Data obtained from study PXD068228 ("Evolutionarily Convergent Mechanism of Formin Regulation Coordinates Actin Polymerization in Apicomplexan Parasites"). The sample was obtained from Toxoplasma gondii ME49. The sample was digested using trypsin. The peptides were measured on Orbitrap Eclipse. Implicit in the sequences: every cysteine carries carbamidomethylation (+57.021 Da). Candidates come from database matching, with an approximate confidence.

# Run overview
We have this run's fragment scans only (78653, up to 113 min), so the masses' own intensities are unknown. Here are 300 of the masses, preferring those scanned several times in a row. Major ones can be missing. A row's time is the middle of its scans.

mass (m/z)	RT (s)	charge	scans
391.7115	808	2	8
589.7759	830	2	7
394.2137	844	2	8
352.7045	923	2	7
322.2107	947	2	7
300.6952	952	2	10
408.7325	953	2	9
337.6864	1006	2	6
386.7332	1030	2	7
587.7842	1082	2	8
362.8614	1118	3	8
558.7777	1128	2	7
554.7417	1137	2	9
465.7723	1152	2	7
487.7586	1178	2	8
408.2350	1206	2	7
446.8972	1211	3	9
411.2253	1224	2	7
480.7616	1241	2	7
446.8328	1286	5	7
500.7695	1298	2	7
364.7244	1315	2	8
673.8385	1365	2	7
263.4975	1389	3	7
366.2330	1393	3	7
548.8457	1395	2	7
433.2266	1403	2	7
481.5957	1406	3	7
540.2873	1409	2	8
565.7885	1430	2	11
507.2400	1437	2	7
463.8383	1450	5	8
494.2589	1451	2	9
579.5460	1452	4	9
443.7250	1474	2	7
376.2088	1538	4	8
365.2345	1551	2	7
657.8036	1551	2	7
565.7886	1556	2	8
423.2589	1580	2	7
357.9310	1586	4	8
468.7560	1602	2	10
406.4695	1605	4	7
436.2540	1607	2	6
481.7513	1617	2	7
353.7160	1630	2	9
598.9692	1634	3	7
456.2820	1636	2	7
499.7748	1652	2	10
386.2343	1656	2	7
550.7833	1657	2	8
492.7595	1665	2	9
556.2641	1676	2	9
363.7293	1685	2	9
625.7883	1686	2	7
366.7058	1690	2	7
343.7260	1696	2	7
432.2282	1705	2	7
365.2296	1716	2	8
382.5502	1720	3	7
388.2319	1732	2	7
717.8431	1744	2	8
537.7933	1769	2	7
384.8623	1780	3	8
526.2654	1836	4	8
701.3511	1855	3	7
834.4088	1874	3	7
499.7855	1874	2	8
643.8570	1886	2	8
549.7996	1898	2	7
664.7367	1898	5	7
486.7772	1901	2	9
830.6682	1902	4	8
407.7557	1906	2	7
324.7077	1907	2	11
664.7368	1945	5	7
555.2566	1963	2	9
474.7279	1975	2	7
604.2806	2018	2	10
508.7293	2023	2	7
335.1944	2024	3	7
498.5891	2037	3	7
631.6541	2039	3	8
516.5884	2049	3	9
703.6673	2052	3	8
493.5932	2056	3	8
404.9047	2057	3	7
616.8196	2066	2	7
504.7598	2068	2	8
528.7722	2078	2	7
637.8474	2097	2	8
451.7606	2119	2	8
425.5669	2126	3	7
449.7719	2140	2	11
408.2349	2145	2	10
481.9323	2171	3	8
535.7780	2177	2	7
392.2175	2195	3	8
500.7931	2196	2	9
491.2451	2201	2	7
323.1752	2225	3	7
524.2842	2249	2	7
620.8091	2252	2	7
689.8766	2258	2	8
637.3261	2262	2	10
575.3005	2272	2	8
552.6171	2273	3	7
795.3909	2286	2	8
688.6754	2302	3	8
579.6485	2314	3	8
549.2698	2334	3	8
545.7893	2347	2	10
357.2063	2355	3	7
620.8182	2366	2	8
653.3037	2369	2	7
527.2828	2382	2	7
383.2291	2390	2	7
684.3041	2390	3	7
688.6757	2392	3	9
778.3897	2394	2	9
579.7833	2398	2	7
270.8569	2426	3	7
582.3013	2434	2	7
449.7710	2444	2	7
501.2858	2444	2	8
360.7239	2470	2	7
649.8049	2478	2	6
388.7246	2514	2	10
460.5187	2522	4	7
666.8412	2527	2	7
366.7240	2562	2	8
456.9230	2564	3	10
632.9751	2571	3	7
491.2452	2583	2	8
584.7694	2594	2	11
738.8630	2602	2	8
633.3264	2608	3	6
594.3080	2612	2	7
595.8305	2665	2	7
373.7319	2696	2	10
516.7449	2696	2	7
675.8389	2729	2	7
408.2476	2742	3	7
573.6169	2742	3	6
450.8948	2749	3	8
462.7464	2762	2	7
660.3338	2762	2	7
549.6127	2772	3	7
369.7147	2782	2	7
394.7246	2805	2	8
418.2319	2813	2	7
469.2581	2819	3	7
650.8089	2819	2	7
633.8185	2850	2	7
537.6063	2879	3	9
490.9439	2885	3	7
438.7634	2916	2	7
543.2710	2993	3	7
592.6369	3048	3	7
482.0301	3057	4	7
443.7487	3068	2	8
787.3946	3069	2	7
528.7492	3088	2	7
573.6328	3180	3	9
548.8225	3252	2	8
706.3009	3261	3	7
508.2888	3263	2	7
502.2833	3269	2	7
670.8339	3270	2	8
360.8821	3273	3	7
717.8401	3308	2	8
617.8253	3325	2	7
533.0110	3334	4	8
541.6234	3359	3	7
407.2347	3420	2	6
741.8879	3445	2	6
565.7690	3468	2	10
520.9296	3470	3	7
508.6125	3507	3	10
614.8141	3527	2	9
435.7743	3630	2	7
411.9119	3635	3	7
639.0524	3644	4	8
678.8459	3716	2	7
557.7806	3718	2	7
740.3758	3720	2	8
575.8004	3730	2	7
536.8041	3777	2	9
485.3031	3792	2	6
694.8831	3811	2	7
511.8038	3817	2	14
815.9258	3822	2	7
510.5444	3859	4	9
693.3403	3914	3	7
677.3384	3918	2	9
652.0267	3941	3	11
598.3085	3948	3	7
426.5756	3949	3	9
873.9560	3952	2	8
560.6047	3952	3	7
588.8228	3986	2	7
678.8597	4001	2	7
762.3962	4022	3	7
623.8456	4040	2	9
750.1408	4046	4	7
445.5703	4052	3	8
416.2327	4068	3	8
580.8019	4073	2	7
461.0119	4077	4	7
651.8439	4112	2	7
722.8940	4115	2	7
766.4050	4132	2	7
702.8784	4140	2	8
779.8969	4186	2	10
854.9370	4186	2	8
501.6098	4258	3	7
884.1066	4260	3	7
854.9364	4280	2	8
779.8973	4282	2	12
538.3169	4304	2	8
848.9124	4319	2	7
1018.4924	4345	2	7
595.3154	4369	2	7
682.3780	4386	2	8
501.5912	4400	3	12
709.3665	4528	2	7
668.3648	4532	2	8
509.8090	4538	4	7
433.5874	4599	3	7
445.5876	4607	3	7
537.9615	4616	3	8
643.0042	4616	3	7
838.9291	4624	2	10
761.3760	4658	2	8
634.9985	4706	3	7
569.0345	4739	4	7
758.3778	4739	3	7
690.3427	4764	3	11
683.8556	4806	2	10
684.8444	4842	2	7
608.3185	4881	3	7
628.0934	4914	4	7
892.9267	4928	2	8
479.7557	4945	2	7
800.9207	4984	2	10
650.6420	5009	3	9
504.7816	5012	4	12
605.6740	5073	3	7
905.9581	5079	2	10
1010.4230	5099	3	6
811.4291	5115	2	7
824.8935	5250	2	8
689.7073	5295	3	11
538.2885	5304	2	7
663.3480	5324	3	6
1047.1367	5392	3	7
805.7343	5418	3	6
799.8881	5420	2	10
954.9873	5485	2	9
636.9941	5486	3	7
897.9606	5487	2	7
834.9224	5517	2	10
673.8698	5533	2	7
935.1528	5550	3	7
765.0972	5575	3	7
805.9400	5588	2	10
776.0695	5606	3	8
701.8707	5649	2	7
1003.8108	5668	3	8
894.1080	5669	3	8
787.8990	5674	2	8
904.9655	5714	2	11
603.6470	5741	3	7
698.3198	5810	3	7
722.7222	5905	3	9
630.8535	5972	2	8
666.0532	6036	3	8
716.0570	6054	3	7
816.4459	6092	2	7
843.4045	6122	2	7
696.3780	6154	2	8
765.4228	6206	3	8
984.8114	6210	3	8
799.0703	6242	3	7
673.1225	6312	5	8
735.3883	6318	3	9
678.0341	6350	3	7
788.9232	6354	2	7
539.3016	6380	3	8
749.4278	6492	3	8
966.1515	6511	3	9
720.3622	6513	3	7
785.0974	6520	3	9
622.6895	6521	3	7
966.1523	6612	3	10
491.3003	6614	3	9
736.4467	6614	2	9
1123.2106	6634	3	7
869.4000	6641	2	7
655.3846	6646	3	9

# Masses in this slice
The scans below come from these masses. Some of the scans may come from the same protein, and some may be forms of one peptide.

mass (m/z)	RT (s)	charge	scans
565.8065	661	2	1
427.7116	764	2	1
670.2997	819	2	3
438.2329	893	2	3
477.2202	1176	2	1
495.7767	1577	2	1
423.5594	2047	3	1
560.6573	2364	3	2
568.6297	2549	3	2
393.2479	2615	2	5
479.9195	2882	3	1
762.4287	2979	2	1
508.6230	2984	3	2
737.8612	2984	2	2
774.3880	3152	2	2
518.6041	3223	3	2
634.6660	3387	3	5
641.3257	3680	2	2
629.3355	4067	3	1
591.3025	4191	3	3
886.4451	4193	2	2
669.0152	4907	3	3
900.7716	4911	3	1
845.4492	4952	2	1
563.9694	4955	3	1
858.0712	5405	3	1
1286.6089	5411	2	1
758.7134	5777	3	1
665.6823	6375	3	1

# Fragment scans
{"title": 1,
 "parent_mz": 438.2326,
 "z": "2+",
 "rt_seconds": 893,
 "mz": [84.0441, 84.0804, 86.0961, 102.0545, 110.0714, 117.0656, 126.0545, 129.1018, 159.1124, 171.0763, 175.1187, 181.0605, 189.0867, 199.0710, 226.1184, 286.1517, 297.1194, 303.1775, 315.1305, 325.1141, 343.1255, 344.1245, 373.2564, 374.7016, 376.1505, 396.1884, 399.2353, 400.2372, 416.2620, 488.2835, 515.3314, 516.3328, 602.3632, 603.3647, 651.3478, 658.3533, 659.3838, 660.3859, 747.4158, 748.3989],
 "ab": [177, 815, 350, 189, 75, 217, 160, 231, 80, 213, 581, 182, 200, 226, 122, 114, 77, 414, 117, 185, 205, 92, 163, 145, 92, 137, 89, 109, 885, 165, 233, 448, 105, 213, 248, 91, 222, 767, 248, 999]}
Peak annotations: {"175.12": "y1", "303.18": "y2", "416.26": "y3", "515.33": "y4", "602.36": "y5", "659.38": "y6", "286.15": "y2-NH3", "399.24": "y3-NH3", "199.07": "b2-H2O", "343.13": "b4-H2O", "102.05": "a1", "189.09": "a2", "84.04": "Imm-E-H2O", "86.10": "Imm-L/I"}
Possible identities:
  ESGSVLQR: firm, 99%

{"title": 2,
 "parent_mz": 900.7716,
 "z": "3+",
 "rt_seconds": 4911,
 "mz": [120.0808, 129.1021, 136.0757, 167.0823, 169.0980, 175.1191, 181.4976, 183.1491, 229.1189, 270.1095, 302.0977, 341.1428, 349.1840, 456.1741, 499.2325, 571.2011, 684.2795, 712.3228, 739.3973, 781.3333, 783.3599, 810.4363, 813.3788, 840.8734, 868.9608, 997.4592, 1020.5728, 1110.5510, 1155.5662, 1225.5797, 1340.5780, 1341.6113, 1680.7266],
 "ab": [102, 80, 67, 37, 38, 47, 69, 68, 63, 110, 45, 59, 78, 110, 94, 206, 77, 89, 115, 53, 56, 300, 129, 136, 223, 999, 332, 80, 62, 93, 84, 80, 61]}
Peak annotations: {"175.12": "y1", "349.18": "y3", "712.32": "y6", "813.38": "y7", "997.46": "y9", "499.23": "y9++", "1110.55": "y10", "1225.58": "y11", "1680.73": "y16", "840.87": "y16++", "739.40": "b7", "810.44": "b8", "1020.57": "b10", "169.10": "int PA", "229.12": "int DL", "270.11": "int PGD", "302.10": "int DAD", "456.17": "int PGDAD", "571.20": "int PGDADD", "120.08": "Imm-F"}
Possible identities:
  KEAEPALAPLPGDADDLPSTFTDSSR: good, 90%

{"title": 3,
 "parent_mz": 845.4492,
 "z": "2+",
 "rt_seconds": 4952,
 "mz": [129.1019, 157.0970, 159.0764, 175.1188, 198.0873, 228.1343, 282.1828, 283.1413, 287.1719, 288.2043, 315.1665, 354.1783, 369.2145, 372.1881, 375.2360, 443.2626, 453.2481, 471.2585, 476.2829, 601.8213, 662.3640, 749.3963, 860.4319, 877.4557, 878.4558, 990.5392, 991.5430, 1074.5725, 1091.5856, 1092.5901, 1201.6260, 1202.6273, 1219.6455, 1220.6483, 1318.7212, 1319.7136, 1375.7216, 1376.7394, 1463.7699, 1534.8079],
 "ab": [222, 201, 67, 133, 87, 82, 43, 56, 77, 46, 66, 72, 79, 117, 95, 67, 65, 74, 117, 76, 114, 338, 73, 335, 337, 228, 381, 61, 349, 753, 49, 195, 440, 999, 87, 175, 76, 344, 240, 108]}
Peak annotations: {"175.12": "y1", "288.20": "y2", "375.24": "y3", "476.28": "y4", "662.36": "y5", "749.40": "y6", "877.46": "y7", "990.54": "y8", "1091.59": "y9", "1219.65": "y10", "1318.72": "y11", "157.10": "b2", "228.13": "b3", "315.17": "b4", "372.19": "b5", "471.26": "b6", "860.43": "y7-NH3", "1201.63": "y10-H2O", "1202.63": "y10-NH3", "354.18": "b5-H2O", "453.25": "b6-H2O", "129.10": "a2", "287.17": "a4", "443.26": "a6", "159.08": "int AS", "878.46": "y7 M+1"}
Possible identities:
  GVASGVQTLQSWTSLR: firm, 99%

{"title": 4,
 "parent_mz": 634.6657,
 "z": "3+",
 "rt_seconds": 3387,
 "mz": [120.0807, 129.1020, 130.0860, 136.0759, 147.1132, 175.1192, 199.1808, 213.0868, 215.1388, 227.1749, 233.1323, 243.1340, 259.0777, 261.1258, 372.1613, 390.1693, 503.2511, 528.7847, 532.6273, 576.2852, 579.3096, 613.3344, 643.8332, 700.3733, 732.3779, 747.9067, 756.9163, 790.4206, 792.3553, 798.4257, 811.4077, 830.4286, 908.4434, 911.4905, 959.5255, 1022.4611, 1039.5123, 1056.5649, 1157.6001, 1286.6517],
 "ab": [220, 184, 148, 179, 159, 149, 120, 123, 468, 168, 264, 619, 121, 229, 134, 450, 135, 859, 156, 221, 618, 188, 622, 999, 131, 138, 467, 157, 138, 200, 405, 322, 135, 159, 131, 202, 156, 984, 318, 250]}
Peak annotations: {"147.11": "y1", "576.29": "y5", "732.38": "y6", "1056.56": "y9", "528.78": "y9++", "1157.60": "y10", "579.31": "y10++", "1286.65": "y11", "643.83": "y11++", "700.37": "y12++", "756.92": "y13++", "830.43": "y14++", "243.13": "b2", "390.17": "b3", "503.25": "b4", "129.10": "y1-H2O", "130.09": "y1-NH3", "747.91": "y13-H2O++", "372.16": "b3-H2O", "215.14": "a2", "613.33": "prec-CH4SO+++", "199.18": "int LL-CO", "227.17": "int LL", "233.13": "int M(ox)L-CO", "261.13": "int M(ox)L"}
Possible identities:
  LEM(ox)LLETPQVRPCATK: firm, 99%

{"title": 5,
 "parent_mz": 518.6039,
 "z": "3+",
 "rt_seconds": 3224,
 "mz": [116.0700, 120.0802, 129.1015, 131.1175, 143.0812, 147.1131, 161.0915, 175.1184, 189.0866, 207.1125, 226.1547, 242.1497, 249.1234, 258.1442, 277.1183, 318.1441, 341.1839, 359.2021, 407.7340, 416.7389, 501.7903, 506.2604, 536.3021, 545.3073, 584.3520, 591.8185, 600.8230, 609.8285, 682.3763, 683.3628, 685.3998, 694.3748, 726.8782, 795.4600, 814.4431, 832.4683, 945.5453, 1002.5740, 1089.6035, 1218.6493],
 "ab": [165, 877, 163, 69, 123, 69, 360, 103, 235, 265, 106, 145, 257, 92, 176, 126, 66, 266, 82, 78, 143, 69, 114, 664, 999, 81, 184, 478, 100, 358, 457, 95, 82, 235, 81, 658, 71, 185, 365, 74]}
Peak annotations: {"175.12": "y1", "359.20": "y3", "584.35": "y5", "685.40": "y6", "832.47": "y7", "416.74": "y7++", "945.55": "y8", "1002.57": "y9", "501.79": "y9++", "1089.60": "y10", "545.31": "y10++", "1218.65": "y11", "609.83": "y11++", "683.36": "y12++", "726.88": "y13++", "189.09": "b2", "407.73": "y7-H2O++", "536.30": "y10-H2O++", "600.82": "y11-H2O++", "318.14": "b3-H2O", "161.09": "a2", "226.15": "int PK", "249.12": "int FT", "258.14": "int SGL", "277.12": "int FE", "120.08": "Imm-F"}
Possible identities:
  TSFESGLFTPKPSR: firm, 99%

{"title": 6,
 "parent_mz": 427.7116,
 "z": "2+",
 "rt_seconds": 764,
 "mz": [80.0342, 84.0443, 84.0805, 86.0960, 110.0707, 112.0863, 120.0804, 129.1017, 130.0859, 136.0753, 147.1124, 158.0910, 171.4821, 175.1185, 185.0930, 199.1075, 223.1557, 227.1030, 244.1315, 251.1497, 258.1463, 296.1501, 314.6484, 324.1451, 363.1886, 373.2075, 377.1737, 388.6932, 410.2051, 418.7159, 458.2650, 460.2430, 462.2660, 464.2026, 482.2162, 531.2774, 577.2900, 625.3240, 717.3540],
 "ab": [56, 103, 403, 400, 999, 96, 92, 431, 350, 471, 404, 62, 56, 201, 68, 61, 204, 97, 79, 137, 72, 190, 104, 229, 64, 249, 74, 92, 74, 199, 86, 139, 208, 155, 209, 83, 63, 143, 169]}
Peak annotations: {"147.11": "y1", "373.21": "y3", "460.24": "y4", "531.28": "y5", "717.35": "y6", "324.15": "b2", "482.22": "b4", "129.10": "y1-H2O", "130.09": "y1-NH3", "258.15": "y2-H2O", "377.17": "b3-H2O", "464.20": "b4-H2O", "296.15": "a2", "185.09": "int SP", "199.11": "int PE-CO", "227.10": "int PE", "84.04": "Imm-E-H2O", "84.08": "Imm-K-NH3", "110.07": "Imm-H"}
Possible identities:
  HWASPEK: firm, 99%

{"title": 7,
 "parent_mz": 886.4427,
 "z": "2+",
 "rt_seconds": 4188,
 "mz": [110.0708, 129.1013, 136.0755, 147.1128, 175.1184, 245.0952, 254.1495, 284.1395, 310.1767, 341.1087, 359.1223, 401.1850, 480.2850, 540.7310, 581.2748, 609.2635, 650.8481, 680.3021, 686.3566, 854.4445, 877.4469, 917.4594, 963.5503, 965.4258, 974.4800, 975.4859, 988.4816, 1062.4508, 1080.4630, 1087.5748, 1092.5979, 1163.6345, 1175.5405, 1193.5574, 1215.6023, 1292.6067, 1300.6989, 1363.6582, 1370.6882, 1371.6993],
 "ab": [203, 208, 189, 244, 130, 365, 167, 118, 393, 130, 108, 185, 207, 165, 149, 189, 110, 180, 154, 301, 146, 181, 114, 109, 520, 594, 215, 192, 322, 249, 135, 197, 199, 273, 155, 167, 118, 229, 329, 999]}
Peak annotations: {"147.11": "y1", "310.18": "y2", "480.29": "y4", "963.55": "y9", "1092.60": "y10", "1163.63": "y11", "1300.70": "y12", "650.85": "y12++", "359.12": "b3", "609.26": "b5", "680.30": "b6", "965.43": "b9", "1080.46": "b10", "540.73": "b10++", "1193.56": "b11", "1292.61": "b12", "1363.66": "b13", "129.10": "y1-H2O", "341.11": "b3-H2O", "1062.45": "b10-H2O", "1175.54": "b11-H2O", "877.45": "prec-H2O++", "110.07": "Imm-H", "136.08": "Imm-Y"}
Possible identities:
  ENDLHAEGVDLVAVYK: good, 90%

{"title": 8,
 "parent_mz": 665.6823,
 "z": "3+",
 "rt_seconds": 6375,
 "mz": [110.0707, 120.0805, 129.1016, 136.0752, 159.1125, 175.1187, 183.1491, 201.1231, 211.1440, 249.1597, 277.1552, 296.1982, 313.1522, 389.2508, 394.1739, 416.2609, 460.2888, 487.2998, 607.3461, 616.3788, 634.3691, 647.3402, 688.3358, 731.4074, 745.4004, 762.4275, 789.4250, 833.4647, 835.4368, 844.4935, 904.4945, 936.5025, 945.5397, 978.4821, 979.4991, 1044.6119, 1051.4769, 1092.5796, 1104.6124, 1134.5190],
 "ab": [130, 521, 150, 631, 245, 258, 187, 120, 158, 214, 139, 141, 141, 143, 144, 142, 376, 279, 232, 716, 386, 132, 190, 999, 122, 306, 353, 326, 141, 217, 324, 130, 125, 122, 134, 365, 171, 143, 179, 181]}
Peak annotations: {"175.12": "y1", "416.26": "y4", "487.30": "y5", "634.37": "y6", "762.43": "y7", "833.46": "y8", "904.49": "y9", "1104.61": "y11", "745.40": "y7-NH3", "313.15": "b4-H2O", "120.08": "Imm-F"}
Possible identities:
  SATALGDGAFSLAAQFAVAAR: good, 90%
Probably co-isolated: SPIFQDFSETLDGVATIR [z=3] - y3 389.25, y4 460.29, y6 616.38, y7 731.41, y8 844.49, y9 945.54, b9 1051.48

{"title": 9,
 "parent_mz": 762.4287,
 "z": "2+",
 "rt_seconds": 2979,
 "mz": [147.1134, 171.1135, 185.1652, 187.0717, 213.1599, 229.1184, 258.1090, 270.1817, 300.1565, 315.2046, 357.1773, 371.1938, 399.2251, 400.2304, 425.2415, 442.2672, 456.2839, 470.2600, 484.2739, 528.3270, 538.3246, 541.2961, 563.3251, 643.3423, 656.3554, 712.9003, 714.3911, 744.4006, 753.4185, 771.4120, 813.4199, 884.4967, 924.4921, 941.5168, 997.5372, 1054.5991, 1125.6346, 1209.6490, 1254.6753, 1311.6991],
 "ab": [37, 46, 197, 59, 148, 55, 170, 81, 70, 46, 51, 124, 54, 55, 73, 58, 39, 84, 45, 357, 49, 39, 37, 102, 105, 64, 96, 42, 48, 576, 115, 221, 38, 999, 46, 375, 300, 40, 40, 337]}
Peak annotations: {"147.11": "y1", "315.20": "y3", "528.33": "y5", "643.34": "y6", "714.39": "y7", "771.41": "y8", "884.50": "y9", "941.52": "y10", "1054.60": "y11", "1125.63": "y12", "563.33": "y12++", "1254.68": "y13", "1311.70": "y14", "656.36": "y14++", "712.90": "y15++", "213.16": "b2", "270.18": "b3", "399.23": "b4", "470.26": "b5", "1209.65": "b13", "924.49": "y10-NH3", "185.17": "a2", "442.27": "a5", "753.42": "prec-H2O++", "171.11": "int LG", "187.07": "int GE", "258.11": "int GEA", "300.16": "int LGE", "357.18": "int LGAD", "371.19": "int LGEA"}
Possible identities:
  VLGEALGLGADGRPAK: firm, 99%

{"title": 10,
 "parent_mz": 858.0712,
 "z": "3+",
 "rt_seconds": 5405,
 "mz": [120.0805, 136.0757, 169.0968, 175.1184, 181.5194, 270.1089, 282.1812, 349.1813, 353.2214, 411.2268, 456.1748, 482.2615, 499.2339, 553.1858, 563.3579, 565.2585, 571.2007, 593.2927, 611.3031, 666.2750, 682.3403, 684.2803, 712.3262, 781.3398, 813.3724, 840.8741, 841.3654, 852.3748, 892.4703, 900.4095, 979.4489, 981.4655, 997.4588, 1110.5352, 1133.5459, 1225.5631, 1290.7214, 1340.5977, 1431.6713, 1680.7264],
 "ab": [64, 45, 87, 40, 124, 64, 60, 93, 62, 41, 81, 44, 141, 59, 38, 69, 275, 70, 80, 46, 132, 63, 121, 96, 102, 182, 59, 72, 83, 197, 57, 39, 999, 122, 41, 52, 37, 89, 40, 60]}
Relative to scan 2, the neutral mass is about 128.10 Da lighter. The peaks in common include scan 2's y6, y7, y9, y9++, y10, y11, y16 and y16++. Shifted by that mass: scan 2's b7 to 611.30 (b6 here), b8 to 682.34 (b7 here), b10 to 892.47 (b9 here).
Peak annotations: {"175.12": "y1", "349.18": "y3", "565.26": "y5", "712.33": "y6", "813.37": "y7", "900.41": "y8", "997.46": "y9", "499.23": "y9++", "1110.54": "y10", "1225.56": "y11", "1340.60": "y12", "1680.73": "y16", "840.87": "y16++", "981.47": "y19++", "611.30": "b6", "682.34": "b7", "892.47": "b9", "979.45": "y9-H2O", "593.29": "b6-H2O", "169.10": "int PA", "270.11": "int PGD", "282.18": "int PAL", "411.23": "int EPAL", "456.17": "int PGDAD", "563.36": "int PALAPL", "571.20": "int PGDADD", "120.08": "Imm-F"}
Possible identities:
  EAEPALAPLPGDADDLPSTFTDSSR: firm, 99%

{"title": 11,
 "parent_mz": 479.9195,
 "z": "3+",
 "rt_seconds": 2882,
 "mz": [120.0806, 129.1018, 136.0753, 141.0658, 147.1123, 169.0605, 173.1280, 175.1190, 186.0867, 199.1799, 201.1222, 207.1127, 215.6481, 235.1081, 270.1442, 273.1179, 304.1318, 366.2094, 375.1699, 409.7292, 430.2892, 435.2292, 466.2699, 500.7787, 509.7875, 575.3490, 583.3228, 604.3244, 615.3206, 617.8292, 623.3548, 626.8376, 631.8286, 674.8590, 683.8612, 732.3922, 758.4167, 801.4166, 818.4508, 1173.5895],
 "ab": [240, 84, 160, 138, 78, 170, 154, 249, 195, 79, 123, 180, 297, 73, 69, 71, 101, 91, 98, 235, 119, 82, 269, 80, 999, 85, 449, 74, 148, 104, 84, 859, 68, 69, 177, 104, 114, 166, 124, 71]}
Peak annotations: {"175.12": "y1", "430.29": "y3", "215.65": "y3++", "366.21": "y6++", "818.45": "y7", "409.73": "y7++", "466.27": "y8++", "509.79": "y9++", "583.32": "y10++", "626.84": "y11++", "683.86": "y12++", "186.09": "b2", "273.12": "b3", "615.32": "y5-NH3", "801.42": "y7-NH3", "500.78": "y9-H2O++", "617.83": "y11-H2O++", "674.86": "y12-H2O++", "169.06": "b2-NH3", "173.13": "int SL-CO", "201.12": "int SL", "207.11": "int SF-CO", "235.11": "int SF", "120.08": "Imm-F"}
Possible identities:
  ANSFSLSVSDVRR: firm, 99%

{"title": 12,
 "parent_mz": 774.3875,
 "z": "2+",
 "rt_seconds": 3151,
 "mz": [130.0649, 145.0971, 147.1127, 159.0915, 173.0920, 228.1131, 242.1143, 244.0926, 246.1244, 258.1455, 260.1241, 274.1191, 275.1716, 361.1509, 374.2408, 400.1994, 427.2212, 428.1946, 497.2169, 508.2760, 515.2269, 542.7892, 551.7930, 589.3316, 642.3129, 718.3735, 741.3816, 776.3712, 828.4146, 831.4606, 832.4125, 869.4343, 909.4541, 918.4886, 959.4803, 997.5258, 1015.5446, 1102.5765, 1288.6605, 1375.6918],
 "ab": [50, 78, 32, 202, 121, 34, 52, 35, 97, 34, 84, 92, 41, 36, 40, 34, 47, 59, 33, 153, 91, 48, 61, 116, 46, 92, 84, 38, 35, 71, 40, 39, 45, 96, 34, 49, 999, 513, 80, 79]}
Peak annotations: {"147.11": "y1", "275.17": "y2", "374.24": "y3", "589.33": "y5", "718.37": "y6", "831.46": "y7", "918.49": "y8", "1015.54": "y9", "508.28": "y9++", "1102.58": "y10", "551.79": "y10++", "1288.66": "y11", "1375.69": "y12", "173.09": "b2", "260.12": "b3", "258.15": "y2-NH3", "997.53": "y9-H2O", "542.79": "y10-H2O++", "242.11": "b3-H2O", "428.19": "b4-H2O", "515.23": "b5-H2O", "145.10": "a2", "246.12": "int SW-CO", "274.12": "int SW", "361.15": "int SWS", "427.22": "int PSLE", "642.31": "int PSLESQ", "159.09": "Imm-W"}
Possible identities:
  TASWSPSLESQVQK: firm, 99%

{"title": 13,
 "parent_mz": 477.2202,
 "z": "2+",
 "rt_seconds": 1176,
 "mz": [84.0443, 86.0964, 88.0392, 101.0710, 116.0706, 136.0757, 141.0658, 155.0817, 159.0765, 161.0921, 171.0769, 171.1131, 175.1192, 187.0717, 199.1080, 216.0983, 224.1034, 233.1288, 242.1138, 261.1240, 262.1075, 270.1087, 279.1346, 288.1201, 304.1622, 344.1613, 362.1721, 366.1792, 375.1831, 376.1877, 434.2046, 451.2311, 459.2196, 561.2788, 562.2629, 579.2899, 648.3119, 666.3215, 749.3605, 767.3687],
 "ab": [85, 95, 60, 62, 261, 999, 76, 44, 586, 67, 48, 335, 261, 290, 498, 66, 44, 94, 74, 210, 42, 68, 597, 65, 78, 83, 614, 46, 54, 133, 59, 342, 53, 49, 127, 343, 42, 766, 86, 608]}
Peak annotations: {"175.12": "y1", "304.16": "y2", "451.23": "y3", "579.29": "y4", "666.32": "y5", "767.37": "y6", "187.07": "b2", "288.12": "b3", "434.20": "y3-NH3", "561.28": "y4-H2O", "562.26": "y4-NH3", "648.31": "y5-H2O", "749.36": "y6-H2O", "375.18": "y6-H2O++", "270.11": "b3-H2O", "88.04": "a1", "159.08": "a2", "216.10": "int SQ", "84.04": "Imm-E-H2O", "101.07": "Imm-Q"}
Possible identities:
  DATSQFER: firm, 99%

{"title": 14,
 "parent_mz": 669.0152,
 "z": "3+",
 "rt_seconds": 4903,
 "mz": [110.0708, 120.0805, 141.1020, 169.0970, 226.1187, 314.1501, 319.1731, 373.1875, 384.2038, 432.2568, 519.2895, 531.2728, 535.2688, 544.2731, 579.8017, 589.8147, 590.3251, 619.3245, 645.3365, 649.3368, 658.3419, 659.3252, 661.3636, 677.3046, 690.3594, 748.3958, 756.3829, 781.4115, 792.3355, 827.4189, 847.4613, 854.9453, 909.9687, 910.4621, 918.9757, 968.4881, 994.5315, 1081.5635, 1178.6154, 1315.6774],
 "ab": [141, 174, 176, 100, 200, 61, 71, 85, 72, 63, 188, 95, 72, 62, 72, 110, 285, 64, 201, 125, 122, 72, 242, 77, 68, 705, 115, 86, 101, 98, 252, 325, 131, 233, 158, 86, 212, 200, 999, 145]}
Peak annotations: {"319.17": "y3", "432.26": "y4", "519.29": "y5", "590.33": "y6", "661.36": "y7", "748.40": "y8", "847.46": "y9", "994.53": "y10", "1081.56": "y11", "1178.62": "y12", "589.81": "y12++", "1315.68": "y13", "658.34": "y13++", "781.41": "y15++", "854.95": "y16++", "918.98": "y17++", "645.34": "y18+++", "169.10": "b2", "690.36": "b6", "827.42": "b7", "649.34": "y13-H2O++", "909.97": "y17-H2O++", "910.46": "y17-NH3++", "141.10": "a2", "226.12": "int PQ", "373.19": "int PQF", "384.20": "int FVH", "531.27": "int FFVH", "619.32": "int PQFFV", "756.38": "int PQFFVH", "110.07": "Imm-H", "120.08": "Imm-F"}
Possible identities:
  APQFFVHPSFVSAASLGSR: firm, 99%

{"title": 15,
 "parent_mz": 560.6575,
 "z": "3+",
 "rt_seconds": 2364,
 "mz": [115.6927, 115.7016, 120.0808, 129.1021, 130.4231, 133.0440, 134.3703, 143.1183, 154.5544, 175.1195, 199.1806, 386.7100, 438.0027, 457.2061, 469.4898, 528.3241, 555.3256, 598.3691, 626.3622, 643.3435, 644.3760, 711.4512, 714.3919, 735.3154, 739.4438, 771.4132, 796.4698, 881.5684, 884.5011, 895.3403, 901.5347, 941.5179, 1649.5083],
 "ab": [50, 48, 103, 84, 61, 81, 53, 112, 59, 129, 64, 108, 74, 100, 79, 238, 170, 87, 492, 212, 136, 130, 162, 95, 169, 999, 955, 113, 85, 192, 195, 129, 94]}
Against scan 9, the neutral mass is about 156.11 Da heavier. Shared peaks include that scan's y5, y7, y8, y9 and y10. Shifted by that mass: that scan's b4 to 555.33 (b5 here), b5 to 626.36 (b6 here).
Peak annotations: {"528.32": "y5", "714.39": "y7", "771.41": "y8", "884.50": "y9", "941.52": "y10", "555.33": "b5", "626.36": "b6", "739.44": "b7", "796.47": "b8", "129.10": "y1-H2O", "120.08": "b2-NH3++", "598.37": "a6", "711.45": "a7"}
Possible identities:
  RVLGEALGLGADGRPAK: firm, 99%

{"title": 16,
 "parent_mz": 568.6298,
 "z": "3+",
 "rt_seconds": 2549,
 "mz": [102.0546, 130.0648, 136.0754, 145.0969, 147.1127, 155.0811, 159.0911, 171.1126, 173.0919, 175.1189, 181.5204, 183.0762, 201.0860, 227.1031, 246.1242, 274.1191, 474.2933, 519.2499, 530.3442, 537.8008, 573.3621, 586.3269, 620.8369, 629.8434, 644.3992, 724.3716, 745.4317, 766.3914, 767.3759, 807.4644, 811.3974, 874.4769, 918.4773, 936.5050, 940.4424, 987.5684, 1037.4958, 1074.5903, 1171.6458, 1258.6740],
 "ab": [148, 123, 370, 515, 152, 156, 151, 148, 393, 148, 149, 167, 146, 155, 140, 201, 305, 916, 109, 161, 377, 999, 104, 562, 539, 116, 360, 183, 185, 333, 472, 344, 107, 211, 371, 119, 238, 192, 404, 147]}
Relative to scan 12, the neutral mass is about 156.11 Da heavier. Recurring here: that scan's b2. Shifted by that mass: scan 12's y3 to 530.34 (y4 here), y5 to 745.43 (y6 here), y6 to 874.48 (y7 here), y7 to 987.57 (y8 here), y8 to 1074.59 (y9 here).
Peak annotations: {"175.12": "y1", "530.34": "y4", "745.43": "y6", "874.48": "y7", "987.57": "y8", "1074.59": "y9", "537.80": "y9++", "1171.65": "y10", "586.33": "y10++", "1258.67": "y11", "629.84": "y11++", "766.39": "y13++", "173.09": "b2", "620.84": "y11-H2O++", "155.08": "b2-H2O", "145.10": "a2", "246.12": "int SW-CO", "274.12": "int SW", "102.05": "Imm-E", "159.09": "Imm-W"}
Possible identities:
  TASWSPSLESQVQKR: firm, 99%
Probably co-isolated: EAEYAVEVVK [z=2] - y1 147.11, b2 201.09, y4 474.29, y5 573.36, y6 644.40, y7 807.46, y8 936.51

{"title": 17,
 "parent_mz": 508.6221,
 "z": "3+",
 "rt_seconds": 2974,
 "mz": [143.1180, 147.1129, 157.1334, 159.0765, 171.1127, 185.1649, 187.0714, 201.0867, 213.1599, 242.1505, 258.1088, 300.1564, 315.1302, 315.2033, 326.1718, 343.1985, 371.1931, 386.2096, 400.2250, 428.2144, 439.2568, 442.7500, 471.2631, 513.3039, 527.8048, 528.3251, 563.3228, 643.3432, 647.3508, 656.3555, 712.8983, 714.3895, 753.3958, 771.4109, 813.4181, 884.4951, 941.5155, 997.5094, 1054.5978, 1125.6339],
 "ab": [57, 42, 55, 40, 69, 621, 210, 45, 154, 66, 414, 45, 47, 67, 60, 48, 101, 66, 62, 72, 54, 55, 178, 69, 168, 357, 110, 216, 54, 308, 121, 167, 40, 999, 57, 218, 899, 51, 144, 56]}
Same neutral mass as scan 9, in a different charge state and at about the same time. The peaks in common include scan 9's y8, y9, y10, y11, y12, y12++, y14++ and y15++.
Peak annotations: {"147.11": "y1", "315.20": "y3", "528.33": "y5", "714.39": "y7", "771.41": "y8", "386.21": "y8++", "884.50": "y9", "442.75": "y9++", "941.52": "y10", "471.26": "y10++", "1054.60": "y11", "527.80": "y11++", "1125.63": "y12", "563.32": "y12++", "656.36": "y14++", "712.90": "y15++", "213.16": "b2", "753.40": "y8-H2O", "647.35": "y14-H2O++", "185.16": "a2", "143.12": "int LG-CO", "159.08": "int GE-CO", "171.11": "int LG", "187.07": "int GE", "201.09": "int EA", "242.15": "int ALG", "258.11": "int GEA", "300.16": "int LGE", "371.19": "int LGEA"}
Possible identities:
  VLGEALGLGADGRPAK: firm, 99%

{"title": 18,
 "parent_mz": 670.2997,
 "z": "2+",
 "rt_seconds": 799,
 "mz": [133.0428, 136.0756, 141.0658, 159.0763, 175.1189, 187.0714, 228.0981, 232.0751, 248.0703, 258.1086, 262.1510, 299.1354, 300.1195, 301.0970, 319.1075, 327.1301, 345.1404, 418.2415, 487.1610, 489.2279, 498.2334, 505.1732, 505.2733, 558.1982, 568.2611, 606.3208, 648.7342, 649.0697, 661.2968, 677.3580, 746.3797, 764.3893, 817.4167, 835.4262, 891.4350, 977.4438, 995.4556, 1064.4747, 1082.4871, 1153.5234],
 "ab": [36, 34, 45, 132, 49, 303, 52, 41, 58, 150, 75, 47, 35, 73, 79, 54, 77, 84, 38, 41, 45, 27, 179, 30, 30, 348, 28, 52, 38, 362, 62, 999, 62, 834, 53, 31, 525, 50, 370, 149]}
Peak annotations: {"175.12": "y1", "262.15": "y2", "418.24": "y4", "505.27": "y5", "606.32": "y6", "677.36": "y7", "764.39": "y8", "835.43": "y9", "995.46": "y10", "498.23": "y10++", "1082.49": "y11", "1153.52": "y12", "187.07": "b2", "258.11": "b3", "345.14": "b4", "505.17": "b5", "746.38": "y8-H2O", "817.42": "y9-H2O", "977.44": "y10-H2O", "489.23": "y10-H2O++", "1064.47": "y11-H2O", "568.26": "y12-H2O++", "327.13": "b4-H2O", "487.16": "b5-H2O", "558.20": "b6-H2O", "159.08": "a2", "661.30": "prec-H2O++", "232.08": "int CA", "248.07": "int SC", "301.10": "int ASC-H2O", "319.11": "int ASC", "133.04": "Imm-C(cam)"}
Possible identities:
  GEASCASATSGVSR: firm, 99%

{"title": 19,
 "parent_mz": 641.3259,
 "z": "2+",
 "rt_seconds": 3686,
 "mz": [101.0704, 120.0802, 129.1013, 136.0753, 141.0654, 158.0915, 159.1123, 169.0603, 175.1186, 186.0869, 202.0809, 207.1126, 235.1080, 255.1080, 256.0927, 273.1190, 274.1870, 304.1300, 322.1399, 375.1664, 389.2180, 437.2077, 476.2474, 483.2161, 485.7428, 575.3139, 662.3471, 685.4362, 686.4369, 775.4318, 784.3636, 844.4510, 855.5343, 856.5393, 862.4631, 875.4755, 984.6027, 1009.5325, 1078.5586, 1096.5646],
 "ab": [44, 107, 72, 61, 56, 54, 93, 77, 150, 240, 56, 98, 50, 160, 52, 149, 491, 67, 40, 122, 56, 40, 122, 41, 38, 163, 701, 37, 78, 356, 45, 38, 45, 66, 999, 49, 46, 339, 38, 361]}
Relative to scan 11, the neutral mass is about 156.10 Da lighter. Recurring here: that scan's b2, b3 and y1. Shifted by that mass: that scan's y3 to 274.19 (y2 here), y7 to 662.35 (y6 here).
Peak annotations: {"175.12": "y1", "274.19": "y2", "389.22": "y3", "476.25": "y4", "575.31": "y5", "662.35": "y6", "775.43": "y7", "862.46": "y8", "1009.53": "y9", "1096.56": "y10", "186.09": "b2", "273.12": "b3", "844.45": "y8-H2O", "1078.56": "y10-H2O", "169.06": "b2-NH3", "255.11": "b3-H2O", "256.09": "b3-NH3", "158.09": "a2", "202.08": "int NS", "207.11": "int SF-CO", "235.11": "int SF", "304.13": "int SFS-H2O", "322.14": "int SFS", "120.08": "Imm-F"}
Possible identities:
  ANSFSLSVSDVR: firm, 99%

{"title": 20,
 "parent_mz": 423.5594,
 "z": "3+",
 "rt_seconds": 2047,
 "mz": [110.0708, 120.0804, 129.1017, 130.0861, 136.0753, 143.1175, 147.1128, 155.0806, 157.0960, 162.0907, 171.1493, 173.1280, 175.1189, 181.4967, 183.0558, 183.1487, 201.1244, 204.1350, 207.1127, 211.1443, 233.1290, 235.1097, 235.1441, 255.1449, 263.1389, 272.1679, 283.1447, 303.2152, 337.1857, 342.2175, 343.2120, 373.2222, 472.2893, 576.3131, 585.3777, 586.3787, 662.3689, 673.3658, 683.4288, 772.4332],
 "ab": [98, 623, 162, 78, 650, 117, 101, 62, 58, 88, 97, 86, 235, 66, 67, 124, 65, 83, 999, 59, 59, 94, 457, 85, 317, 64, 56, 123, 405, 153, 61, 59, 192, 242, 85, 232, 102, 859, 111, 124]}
Peak annotations: {"175.12": "y1", "303.22": "y2", "576.31": "y5", "673.37": "y6", "337.19": "y6++", "772.43": "y7", "235.11": "b2", "207.11": "a2", "155.08": "int PG", "235.14": "int YV-CO", "263.14": "int YV", "120.08": "Imm-F", "136.08": "Imm-Y"}
Possible identities:
  SFYVVPGSEKR: firm, 99%

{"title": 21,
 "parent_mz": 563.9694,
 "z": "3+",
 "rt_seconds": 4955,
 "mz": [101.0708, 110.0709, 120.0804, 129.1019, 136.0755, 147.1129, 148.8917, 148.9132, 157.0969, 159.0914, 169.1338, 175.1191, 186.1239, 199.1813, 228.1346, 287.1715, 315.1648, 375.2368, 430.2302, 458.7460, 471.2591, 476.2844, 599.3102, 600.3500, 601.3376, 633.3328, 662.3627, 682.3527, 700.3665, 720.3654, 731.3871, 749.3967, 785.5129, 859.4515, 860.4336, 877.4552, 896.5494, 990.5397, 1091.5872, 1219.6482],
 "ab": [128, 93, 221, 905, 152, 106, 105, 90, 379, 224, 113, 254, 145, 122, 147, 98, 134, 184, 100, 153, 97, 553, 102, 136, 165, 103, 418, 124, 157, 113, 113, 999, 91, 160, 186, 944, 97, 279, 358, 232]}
Same neutral mass as scan 3, in a different charge state and at about the same time. Shared peaks include scan 3's y3, y4, y5, y6, y7, y8, y9 and y10.
Peak annotations: {"175.12": "y1", "375.24": "y3", "476.28": "y4", "662.36": "y5", "749.40": "y6", "877.46": "y7", "990.54": "y8", "1091.59": "y9", "1219.65": "y10", "157.10": "b2", "228.13": "b3", "315.16": "b4", "471.26": "b6", "599.31": "b7", "700.37": "b8", "731.39": "y6-H2O", "859.45": "y7-H2O", "860.43": "y7-NH3", "430.23": "y7-H2O++", "682.35": "b8-H2O", "129.10": "a2", "287.17": "a4", "101.07": "Imm-Q", "159.09": "Imm-W"}
Possible identities:
  GVASGVQTLQSWTSLR: firm, 99%

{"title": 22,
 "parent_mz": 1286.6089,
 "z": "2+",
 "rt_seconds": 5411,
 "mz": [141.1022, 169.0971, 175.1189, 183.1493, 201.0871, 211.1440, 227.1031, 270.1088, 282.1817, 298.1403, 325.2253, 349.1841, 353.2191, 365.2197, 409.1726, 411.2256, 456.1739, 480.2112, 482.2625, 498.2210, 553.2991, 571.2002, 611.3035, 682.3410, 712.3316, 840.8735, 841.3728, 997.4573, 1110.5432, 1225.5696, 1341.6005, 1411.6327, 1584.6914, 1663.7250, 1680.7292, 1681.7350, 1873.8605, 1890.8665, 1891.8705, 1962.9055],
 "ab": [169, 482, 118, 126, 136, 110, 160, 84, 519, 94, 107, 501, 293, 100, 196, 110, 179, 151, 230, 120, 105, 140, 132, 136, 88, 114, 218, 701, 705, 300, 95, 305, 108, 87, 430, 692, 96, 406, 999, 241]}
Same neutral mass as scan 10, at another charge and at about the same time. The peaks in common include that scan's y1, y3, y6, y9, y10, y11, y16 and y16++.
Peak annotations: {"175.12": "y1", "349.18": "y3", "712.33": "y6", "997.46": "y9", "1110.54": "y10", "1225.57": "y11", "1411.63": "y13", "1680.73": "y16", "840.87": "y16++", "1890.87": "y18", "201.09": "b2", "498.22": "b5", "611.30": "b6", "682.34": "b7", "1873.86": "y18-NH3", "409.17": "b4-H2O", "480.21": "b5-H2O", "141.10": "int PA-CO", "169.10": "int PA", "183.15": "int PL-CO", "211.14": "int PL", "227.10": "int EP", "270.11": "int PGD", "282.18": "int PAL", "298.14": "int AEP", "353.22": "int PALA", "365.22": "int PLPG", "411.23": "int EPAL", "456.17": "int PGDAD", "571.20": "int PGDADD", "841.37": "y16++ M+1", "1681.74": "y16 M+1"}
Possible identities:
  EAEPALAPLPGDADDLPSTFTDSSR: firm, 99%

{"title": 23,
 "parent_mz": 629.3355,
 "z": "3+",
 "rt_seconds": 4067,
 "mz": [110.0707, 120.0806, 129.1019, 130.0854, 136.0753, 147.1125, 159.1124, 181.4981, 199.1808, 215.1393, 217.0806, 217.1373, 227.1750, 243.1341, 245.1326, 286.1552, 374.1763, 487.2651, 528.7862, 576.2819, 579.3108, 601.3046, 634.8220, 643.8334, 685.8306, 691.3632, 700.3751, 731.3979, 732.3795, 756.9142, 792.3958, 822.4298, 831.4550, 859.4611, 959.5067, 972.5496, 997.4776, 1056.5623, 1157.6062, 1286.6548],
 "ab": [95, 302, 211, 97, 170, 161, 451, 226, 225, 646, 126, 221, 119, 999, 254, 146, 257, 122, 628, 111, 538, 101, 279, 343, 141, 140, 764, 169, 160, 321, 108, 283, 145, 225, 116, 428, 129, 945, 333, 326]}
Against scan 4, the neutral mass is about 15.99 Da lighter. Recurring here: scan 4's y9, y9++, y10, y10++, y11, y11++, y12++ and y13++. Moved by the same mass, divided by the ion's charge: scan 4's b3 to 374.18, b4 to 487.27, y14++ to 822.43.
Peak annotations: {"147.11": "y1", "576.28": "y5", "732.38": "y6", "831.46": "y7", "959.51": "y8", "1056.56": "y9", "528.79": "y9++", "1157.61": "y10", "579.31": "y10++", "1286.65": "y11", "643.83": "y11++", "700.38": "y12++", "756.91": "y13++", "822.43": "y14++", "243.13": "b2", "374.18": "b3", "487.27": "b4", "129.10": "y1-H2O", "130.09": "y1-NH3", "634.82": "y11-H2O++", "691.36": "y12-H2O++", "215.14": "a2", "199.18": "int LL-CO", "217.14": "int ML-CO", "227.18": "int LL", "245.13": "int ML"}
Possible identities:
  LEMLLETPQVRPCATK: firm, 99%

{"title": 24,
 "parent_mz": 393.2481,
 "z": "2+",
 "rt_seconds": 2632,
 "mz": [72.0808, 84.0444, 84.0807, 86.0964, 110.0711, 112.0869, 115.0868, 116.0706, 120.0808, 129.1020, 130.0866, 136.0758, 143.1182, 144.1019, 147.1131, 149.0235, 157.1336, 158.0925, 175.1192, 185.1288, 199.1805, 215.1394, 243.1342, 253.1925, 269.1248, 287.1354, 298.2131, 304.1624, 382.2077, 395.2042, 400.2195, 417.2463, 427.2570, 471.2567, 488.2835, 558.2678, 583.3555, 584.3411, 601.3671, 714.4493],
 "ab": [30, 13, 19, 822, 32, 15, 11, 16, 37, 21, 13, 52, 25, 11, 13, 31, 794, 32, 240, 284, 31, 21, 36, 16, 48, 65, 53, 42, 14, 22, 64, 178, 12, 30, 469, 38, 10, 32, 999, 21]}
Peak annotations: {"175.12": "y1", "304.16": "y2", "417.25": "y3", "488.28": "y4", "601.37": "y5", "714.45": "y6", "185.13": "b2", "298.21": "b3", "158.09": "y1-NH3", "287.14": "y2-NH3", "400.22": "y3-NH3", "471.26": "y4-NH3", "583.36": "y5-H2O", "584.34": "y5-NH3", "157.13": "a2", "215.14": "int LE-CO", "243.13": "int LE", "427.26": "int LALE", "84.04": "Imm-E-H2O", "86.10": "Imm-L/I", "112.09": "Imm-R-NH3"}
Possible identities:
  AILALER: firm, 99%

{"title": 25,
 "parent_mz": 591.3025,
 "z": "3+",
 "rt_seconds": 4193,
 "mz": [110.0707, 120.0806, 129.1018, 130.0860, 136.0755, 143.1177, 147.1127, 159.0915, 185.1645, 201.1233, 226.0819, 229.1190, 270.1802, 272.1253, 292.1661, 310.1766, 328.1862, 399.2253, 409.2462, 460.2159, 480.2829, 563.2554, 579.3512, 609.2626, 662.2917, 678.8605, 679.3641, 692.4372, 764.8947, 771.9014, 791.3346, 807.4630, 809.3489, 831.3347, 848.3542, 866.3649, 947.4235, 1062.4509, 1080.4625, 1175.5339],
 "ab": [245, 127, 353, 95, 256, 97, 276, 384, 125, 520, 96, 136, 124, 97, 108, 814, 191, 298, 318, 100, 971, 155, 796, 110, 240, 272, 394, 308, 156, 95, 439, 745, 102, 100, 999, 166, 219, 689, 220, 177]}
The same neutral mass as scan 7, in a different charge state and at about the same time. Shared peaks include scan 7's b5, b10, y1, y2 and y4.
Peak annotations: {"147.11": "y1", "310.18": "y2", "409.25": "y3", "480.28": "y4", "579.35": "y5", "692.44": "y6", "807.46": "y7", "609.26": "b5", "809.35": "b7", "866.36": "b8", "1080.46": "b10", "129.10": "y1-H2O", "130.09": "y1-NH3", "292.17": "y2-H2O", "226.08": "b2-H2O", "662.29": "b6-H2O", "791.33": "b7-H2O", "848.35": "b8-H2O", "947.42": "b9-H2O", "1062.45": "b10-H2O", "1175.53": "b11-H2O", "201.12": "int DL-CO", "229.12": "int DL", "270.18": "int VAV", "272.13": "int GVD", "328.19": "int VDL", "399.23": "int DLVA", "110.07": "Imm-H", "136.08": "Imm-Y"}
Possible identities:
  ENDLHAEGVDLVAVYK: firm, 99%

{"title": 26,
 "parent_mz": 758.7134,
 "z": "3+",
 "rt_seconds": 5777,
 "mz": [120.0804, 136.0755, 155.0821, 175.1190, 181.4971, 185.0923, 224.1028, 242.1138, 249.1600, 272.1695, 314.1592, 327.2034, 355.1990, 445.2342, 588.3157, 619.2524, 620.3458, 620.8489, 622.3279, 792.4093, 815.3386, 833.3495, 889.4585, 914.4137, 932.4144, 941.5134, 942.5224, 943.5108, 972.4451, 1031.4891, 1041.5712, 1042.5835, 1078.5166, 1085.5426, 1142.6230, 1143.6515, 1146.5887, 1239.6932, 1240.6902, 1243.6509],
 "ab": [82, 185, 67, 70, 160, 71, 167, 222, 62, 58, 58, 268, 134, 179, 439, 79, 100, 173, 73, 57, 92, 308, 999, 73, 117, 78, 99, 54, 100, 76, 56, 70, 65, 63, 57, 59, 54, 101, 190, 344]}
Peak annotations: {"588.32": "y5", "792.41": "y7", "889.46": "y8", "445.23": "y8++", "1146.59": "y11", "1243.65": "y12", "622.33": "y12++", "619.25": "b6", "833.35": "b8", "932.41": "b9", "1031.49": "b10", "815.34": "b8-H2O", "914.41": "b9-H2O", "155.08": "int PG", "185.09": "int PS", "224.10": "int PSG-H2O", "242.11": "int PSG", "355.20": "int PSGI", "120.08": "Imm-F"}
Possible identities:
  QAASTCVDVVPSGIPGFPGWTK: good, 90%

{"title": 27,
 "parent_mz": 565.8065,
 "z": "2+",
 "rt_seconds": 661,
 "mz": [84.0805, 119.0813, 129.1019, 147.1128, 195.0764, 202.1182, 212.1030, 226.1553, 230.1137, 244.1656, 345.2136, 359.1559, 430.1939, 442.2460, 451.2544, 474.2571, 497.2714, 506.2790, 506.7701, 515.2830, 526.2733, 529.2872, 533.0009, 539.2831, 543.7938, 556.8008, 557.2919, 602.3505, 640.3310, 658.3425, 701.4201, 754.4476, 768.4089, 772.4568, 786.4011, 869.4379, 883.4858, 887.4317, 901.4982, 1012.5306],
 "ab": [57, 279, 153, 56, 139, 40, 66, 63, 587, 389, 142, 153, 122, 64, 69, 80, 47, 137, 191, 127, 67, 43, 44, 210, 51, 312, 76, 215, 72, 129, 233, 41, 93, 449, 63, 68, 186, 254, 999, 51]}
Peak annotations: {"147.11": "y1", "244.17": "y2", "345.21": "y3", "474.26": "y4", "602.35": "y5", "701.42": "y6", "772.46": "y7", "901.50": "y8", "451.25": "y8++", "515.28": "y9++", "230.11": "b2", "359.16": "b3", "430.19": "b4", "786.40": "b7", "129.10": "y1-H2O", "226.16": "y2-H2O", "754.45": "y7-H2O", "883.49": "y8-H2O", "442.25": "y8-H2O++", "1012.53": "y9-NH3", "506.28": "y9-H2O++", "506.77": "y9-NH3++", "212.10": "b2-H2O", "640.33": "b6-NH3", "869.44": "b8-H2O", "202.12": "a2", "556.80": "prec-H2O++", "557.29": "prec-NH3++", "84.08": "Imm-K-NH3"}
Possible identities:
  TQEAVKETPK: firm, 99%

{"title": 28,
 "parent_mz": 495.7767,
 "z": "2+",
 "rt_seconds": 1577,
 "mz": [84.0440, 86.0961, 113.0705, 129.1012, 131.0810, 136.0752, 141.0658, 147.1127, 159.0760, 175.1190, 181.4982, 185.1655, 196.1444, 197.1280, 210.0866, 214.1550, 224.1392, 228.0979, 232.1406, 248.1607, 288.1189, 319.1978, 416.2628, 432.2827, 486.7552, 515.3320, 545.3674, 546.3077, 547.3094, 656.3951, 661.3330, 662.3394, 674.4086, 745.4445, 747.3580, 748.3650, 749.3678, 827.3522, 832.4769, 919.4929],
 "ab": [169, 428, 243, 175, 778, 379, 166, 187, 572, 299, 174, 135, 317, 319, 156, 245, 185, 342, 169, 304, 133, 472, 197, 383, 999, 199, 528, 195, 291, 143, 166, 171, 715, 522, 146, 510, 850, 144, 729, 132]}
Peak annotations: {"147.11": "y1", "248.16": "y2", "319.20": "y3", "432.28": "y4", "545.37": "y5", "674.41": "y6", "745.44": "y7", "832.48": "y8", "159.08": "b2", "129.10": "y1-H2O", "656.40": "y6-H2O", "141.07": "b2-H2O", "228.10": "b3-H2O", "131.08": "a2", "288.12": "int SAE", "84.04": "Imm-E-H2O", "86.10": "Imm-L/I"}
Possible identities:
  ASSAELLATK: firm, 99%

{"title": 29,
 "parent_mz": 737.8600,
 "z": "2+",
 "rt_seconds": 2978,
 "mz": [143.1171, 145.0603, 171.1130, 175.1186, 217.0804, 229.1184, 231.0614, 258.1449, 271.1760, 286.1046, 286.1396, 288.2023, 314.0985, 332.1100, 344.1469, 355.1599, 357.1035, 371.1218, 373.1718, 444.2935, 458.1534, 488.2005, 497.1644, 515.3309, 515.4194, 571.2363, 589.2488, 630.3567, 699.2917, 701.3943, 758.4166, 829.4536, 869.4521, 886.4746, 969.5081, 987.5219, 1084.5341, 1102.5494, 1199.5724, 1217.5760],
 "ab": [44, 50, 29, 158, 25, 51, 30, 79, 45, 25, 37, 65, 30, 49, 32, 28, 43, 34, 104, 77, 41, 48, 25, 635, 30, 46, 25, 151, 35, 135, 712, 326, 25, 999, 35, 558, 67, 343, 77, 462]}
Peak annotations: {"175.12": "y1", "288.20": "y2", "444.29": "y4", "515.33": "y5", "630.36": "y6", "701.39": "y7", "758.42": "y8", "829.45": "y9", "886.47": "y10", "987.52": "y11", "1102.55": "y12", "1217.58": "y13", "145.06": "b2", "258.14": "b3", "373.17": "b4", "488.20": "b5", "589.25": "b6", "271.18": "y2-NH3", "869.45": "y10-NH3", "969.51": "y11-H2O", "1084.53": "y12-H2O", "1199.57": "y13-H2O", "355.16": "b4-H2O", "571.24": "b6-H2O", "699.29": "b8-H2O", "143.12": "int GI-CO", "171.11": "int GI", "217.08": "int DT", "229.12": "int ID", "231.06": "int DD", "286.14": "int GID", "314.10": "int DDT-H2O", "332.11": "int DDT", "344.15": "int IDD"}
Possible identities:
  SGIDDTGAGADAGVLR: firm, 99%

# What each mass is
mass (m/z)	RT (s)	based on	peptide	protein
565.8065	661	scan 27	TQEAVKETPK	Uncharacterized protein (S8F075)
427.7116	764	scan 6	HWASPEK	Uncharacterized protein (S8F075)
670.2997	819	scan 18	GEASCASATSGVSR	Uncharacterized protein (S8F075)
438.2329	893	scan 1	ESGSVLQR	Uncharacterized protein (S8F075)
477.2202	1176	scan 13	DATSQFER	Uncharacterized protein (S8F075)
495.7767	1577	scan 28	ASSAELLATK	Uncharacterized protein (S8F075)
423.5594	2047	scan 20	SFYVVPGSEKR	Uncharacterized protein (S8F075)
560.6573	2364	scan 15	RVLGEALGLGADGRPAK	Uncharacterized protein (S8F075)
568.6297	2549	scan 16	TASWSPSLESQVQKR	Uncharacterized protein (S8F075)
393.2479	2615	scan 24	AILALER	Uncharacterized protein (S8F075)
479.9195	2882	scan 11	ANSFSLSVSDVRR	Uncharacterized protein (S8F075)
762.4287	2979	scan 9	VLGEALGLGADGRPAK	Uncharacterized protein (S8F075)
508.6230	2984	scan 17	VLGEALGLGADGRPAK	Uncharacterized protein (S8F075)
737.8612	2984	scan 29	SGIDDTGAGADAGVLR	Uncharacterized protein (S8F075)
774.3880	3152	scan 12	TASWSPSLESQVQK	Uncharacterized protein (S8F075)
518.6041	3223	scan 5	TSFESGLFTPKPSR	Uncharacterized protein (S8F075)
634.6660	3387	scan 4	LEM(ox)LLETPQVRPCATK	Uncharacterized protein (S8F075)
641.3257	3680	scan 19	ANSFSLSVSDVR	Uncharacterized protein (S8F075)
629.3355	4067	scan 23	LEMLLETPQVRPCATK	Uncharacterized protein (S8F075)
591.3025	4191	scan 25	ENDLHAEGVDLVAVYK	Uncharacterized protein (S8F075)
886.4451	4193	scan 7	ENDLHAEGVDLVAVYK	Uncharacterized protein (S8F075)
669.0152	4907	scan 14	APQFFVHPSFVSAASLGSR	Uncharacterized protein (S8F075)
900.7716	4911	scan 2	KEAEPALAPLPGDADDLPSTFTDSSR	Uncharacterized protein (S8F075)
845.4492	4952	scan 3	GVASGVQTLQSWTSLR	Uncharacterized protein (S8F075)
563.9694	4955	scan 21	GVASGVQTLQSWTSLR	Uncharacterized protein (S8F075)
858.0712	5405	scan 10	EAEPALAPLPGDADDLPSTFTDSSR	Uncharacterized protein (S8F075)
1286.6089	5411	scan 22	EAEPALAPLPGDADDLPSTFTDSSR	Uncharacterized protein (S8F075)
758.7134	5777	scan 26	QAASTCVDVVPSGIPGFPGWTK	Uncharacterized protein (S8F075)
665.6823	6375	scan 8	SATALGDGAFSLAAQFAVAAR	Uncharacterized protein (S8F075)

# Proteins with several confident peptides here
- Scans 1, 2, 3, 4, 5, 6, 7, 8, 9, 10, 11, 12, 13, 14, 15, 16, 17, 18, 19, 20, 21, 22, 23, 24, 25, 26, 27, 28 and 29: 24 peptides of Uncharacterized protein (TGME49_229640, S8F075). These scans cover residues 442-462, 529-535, 573-595, 601-632, 661-705, 757-770, 779-800, 815-828, 838-860, 917-926, 1011-1029, 1037-1047, 1067-1074, 1205-1214 and 1230-1255 of its 1274 residues.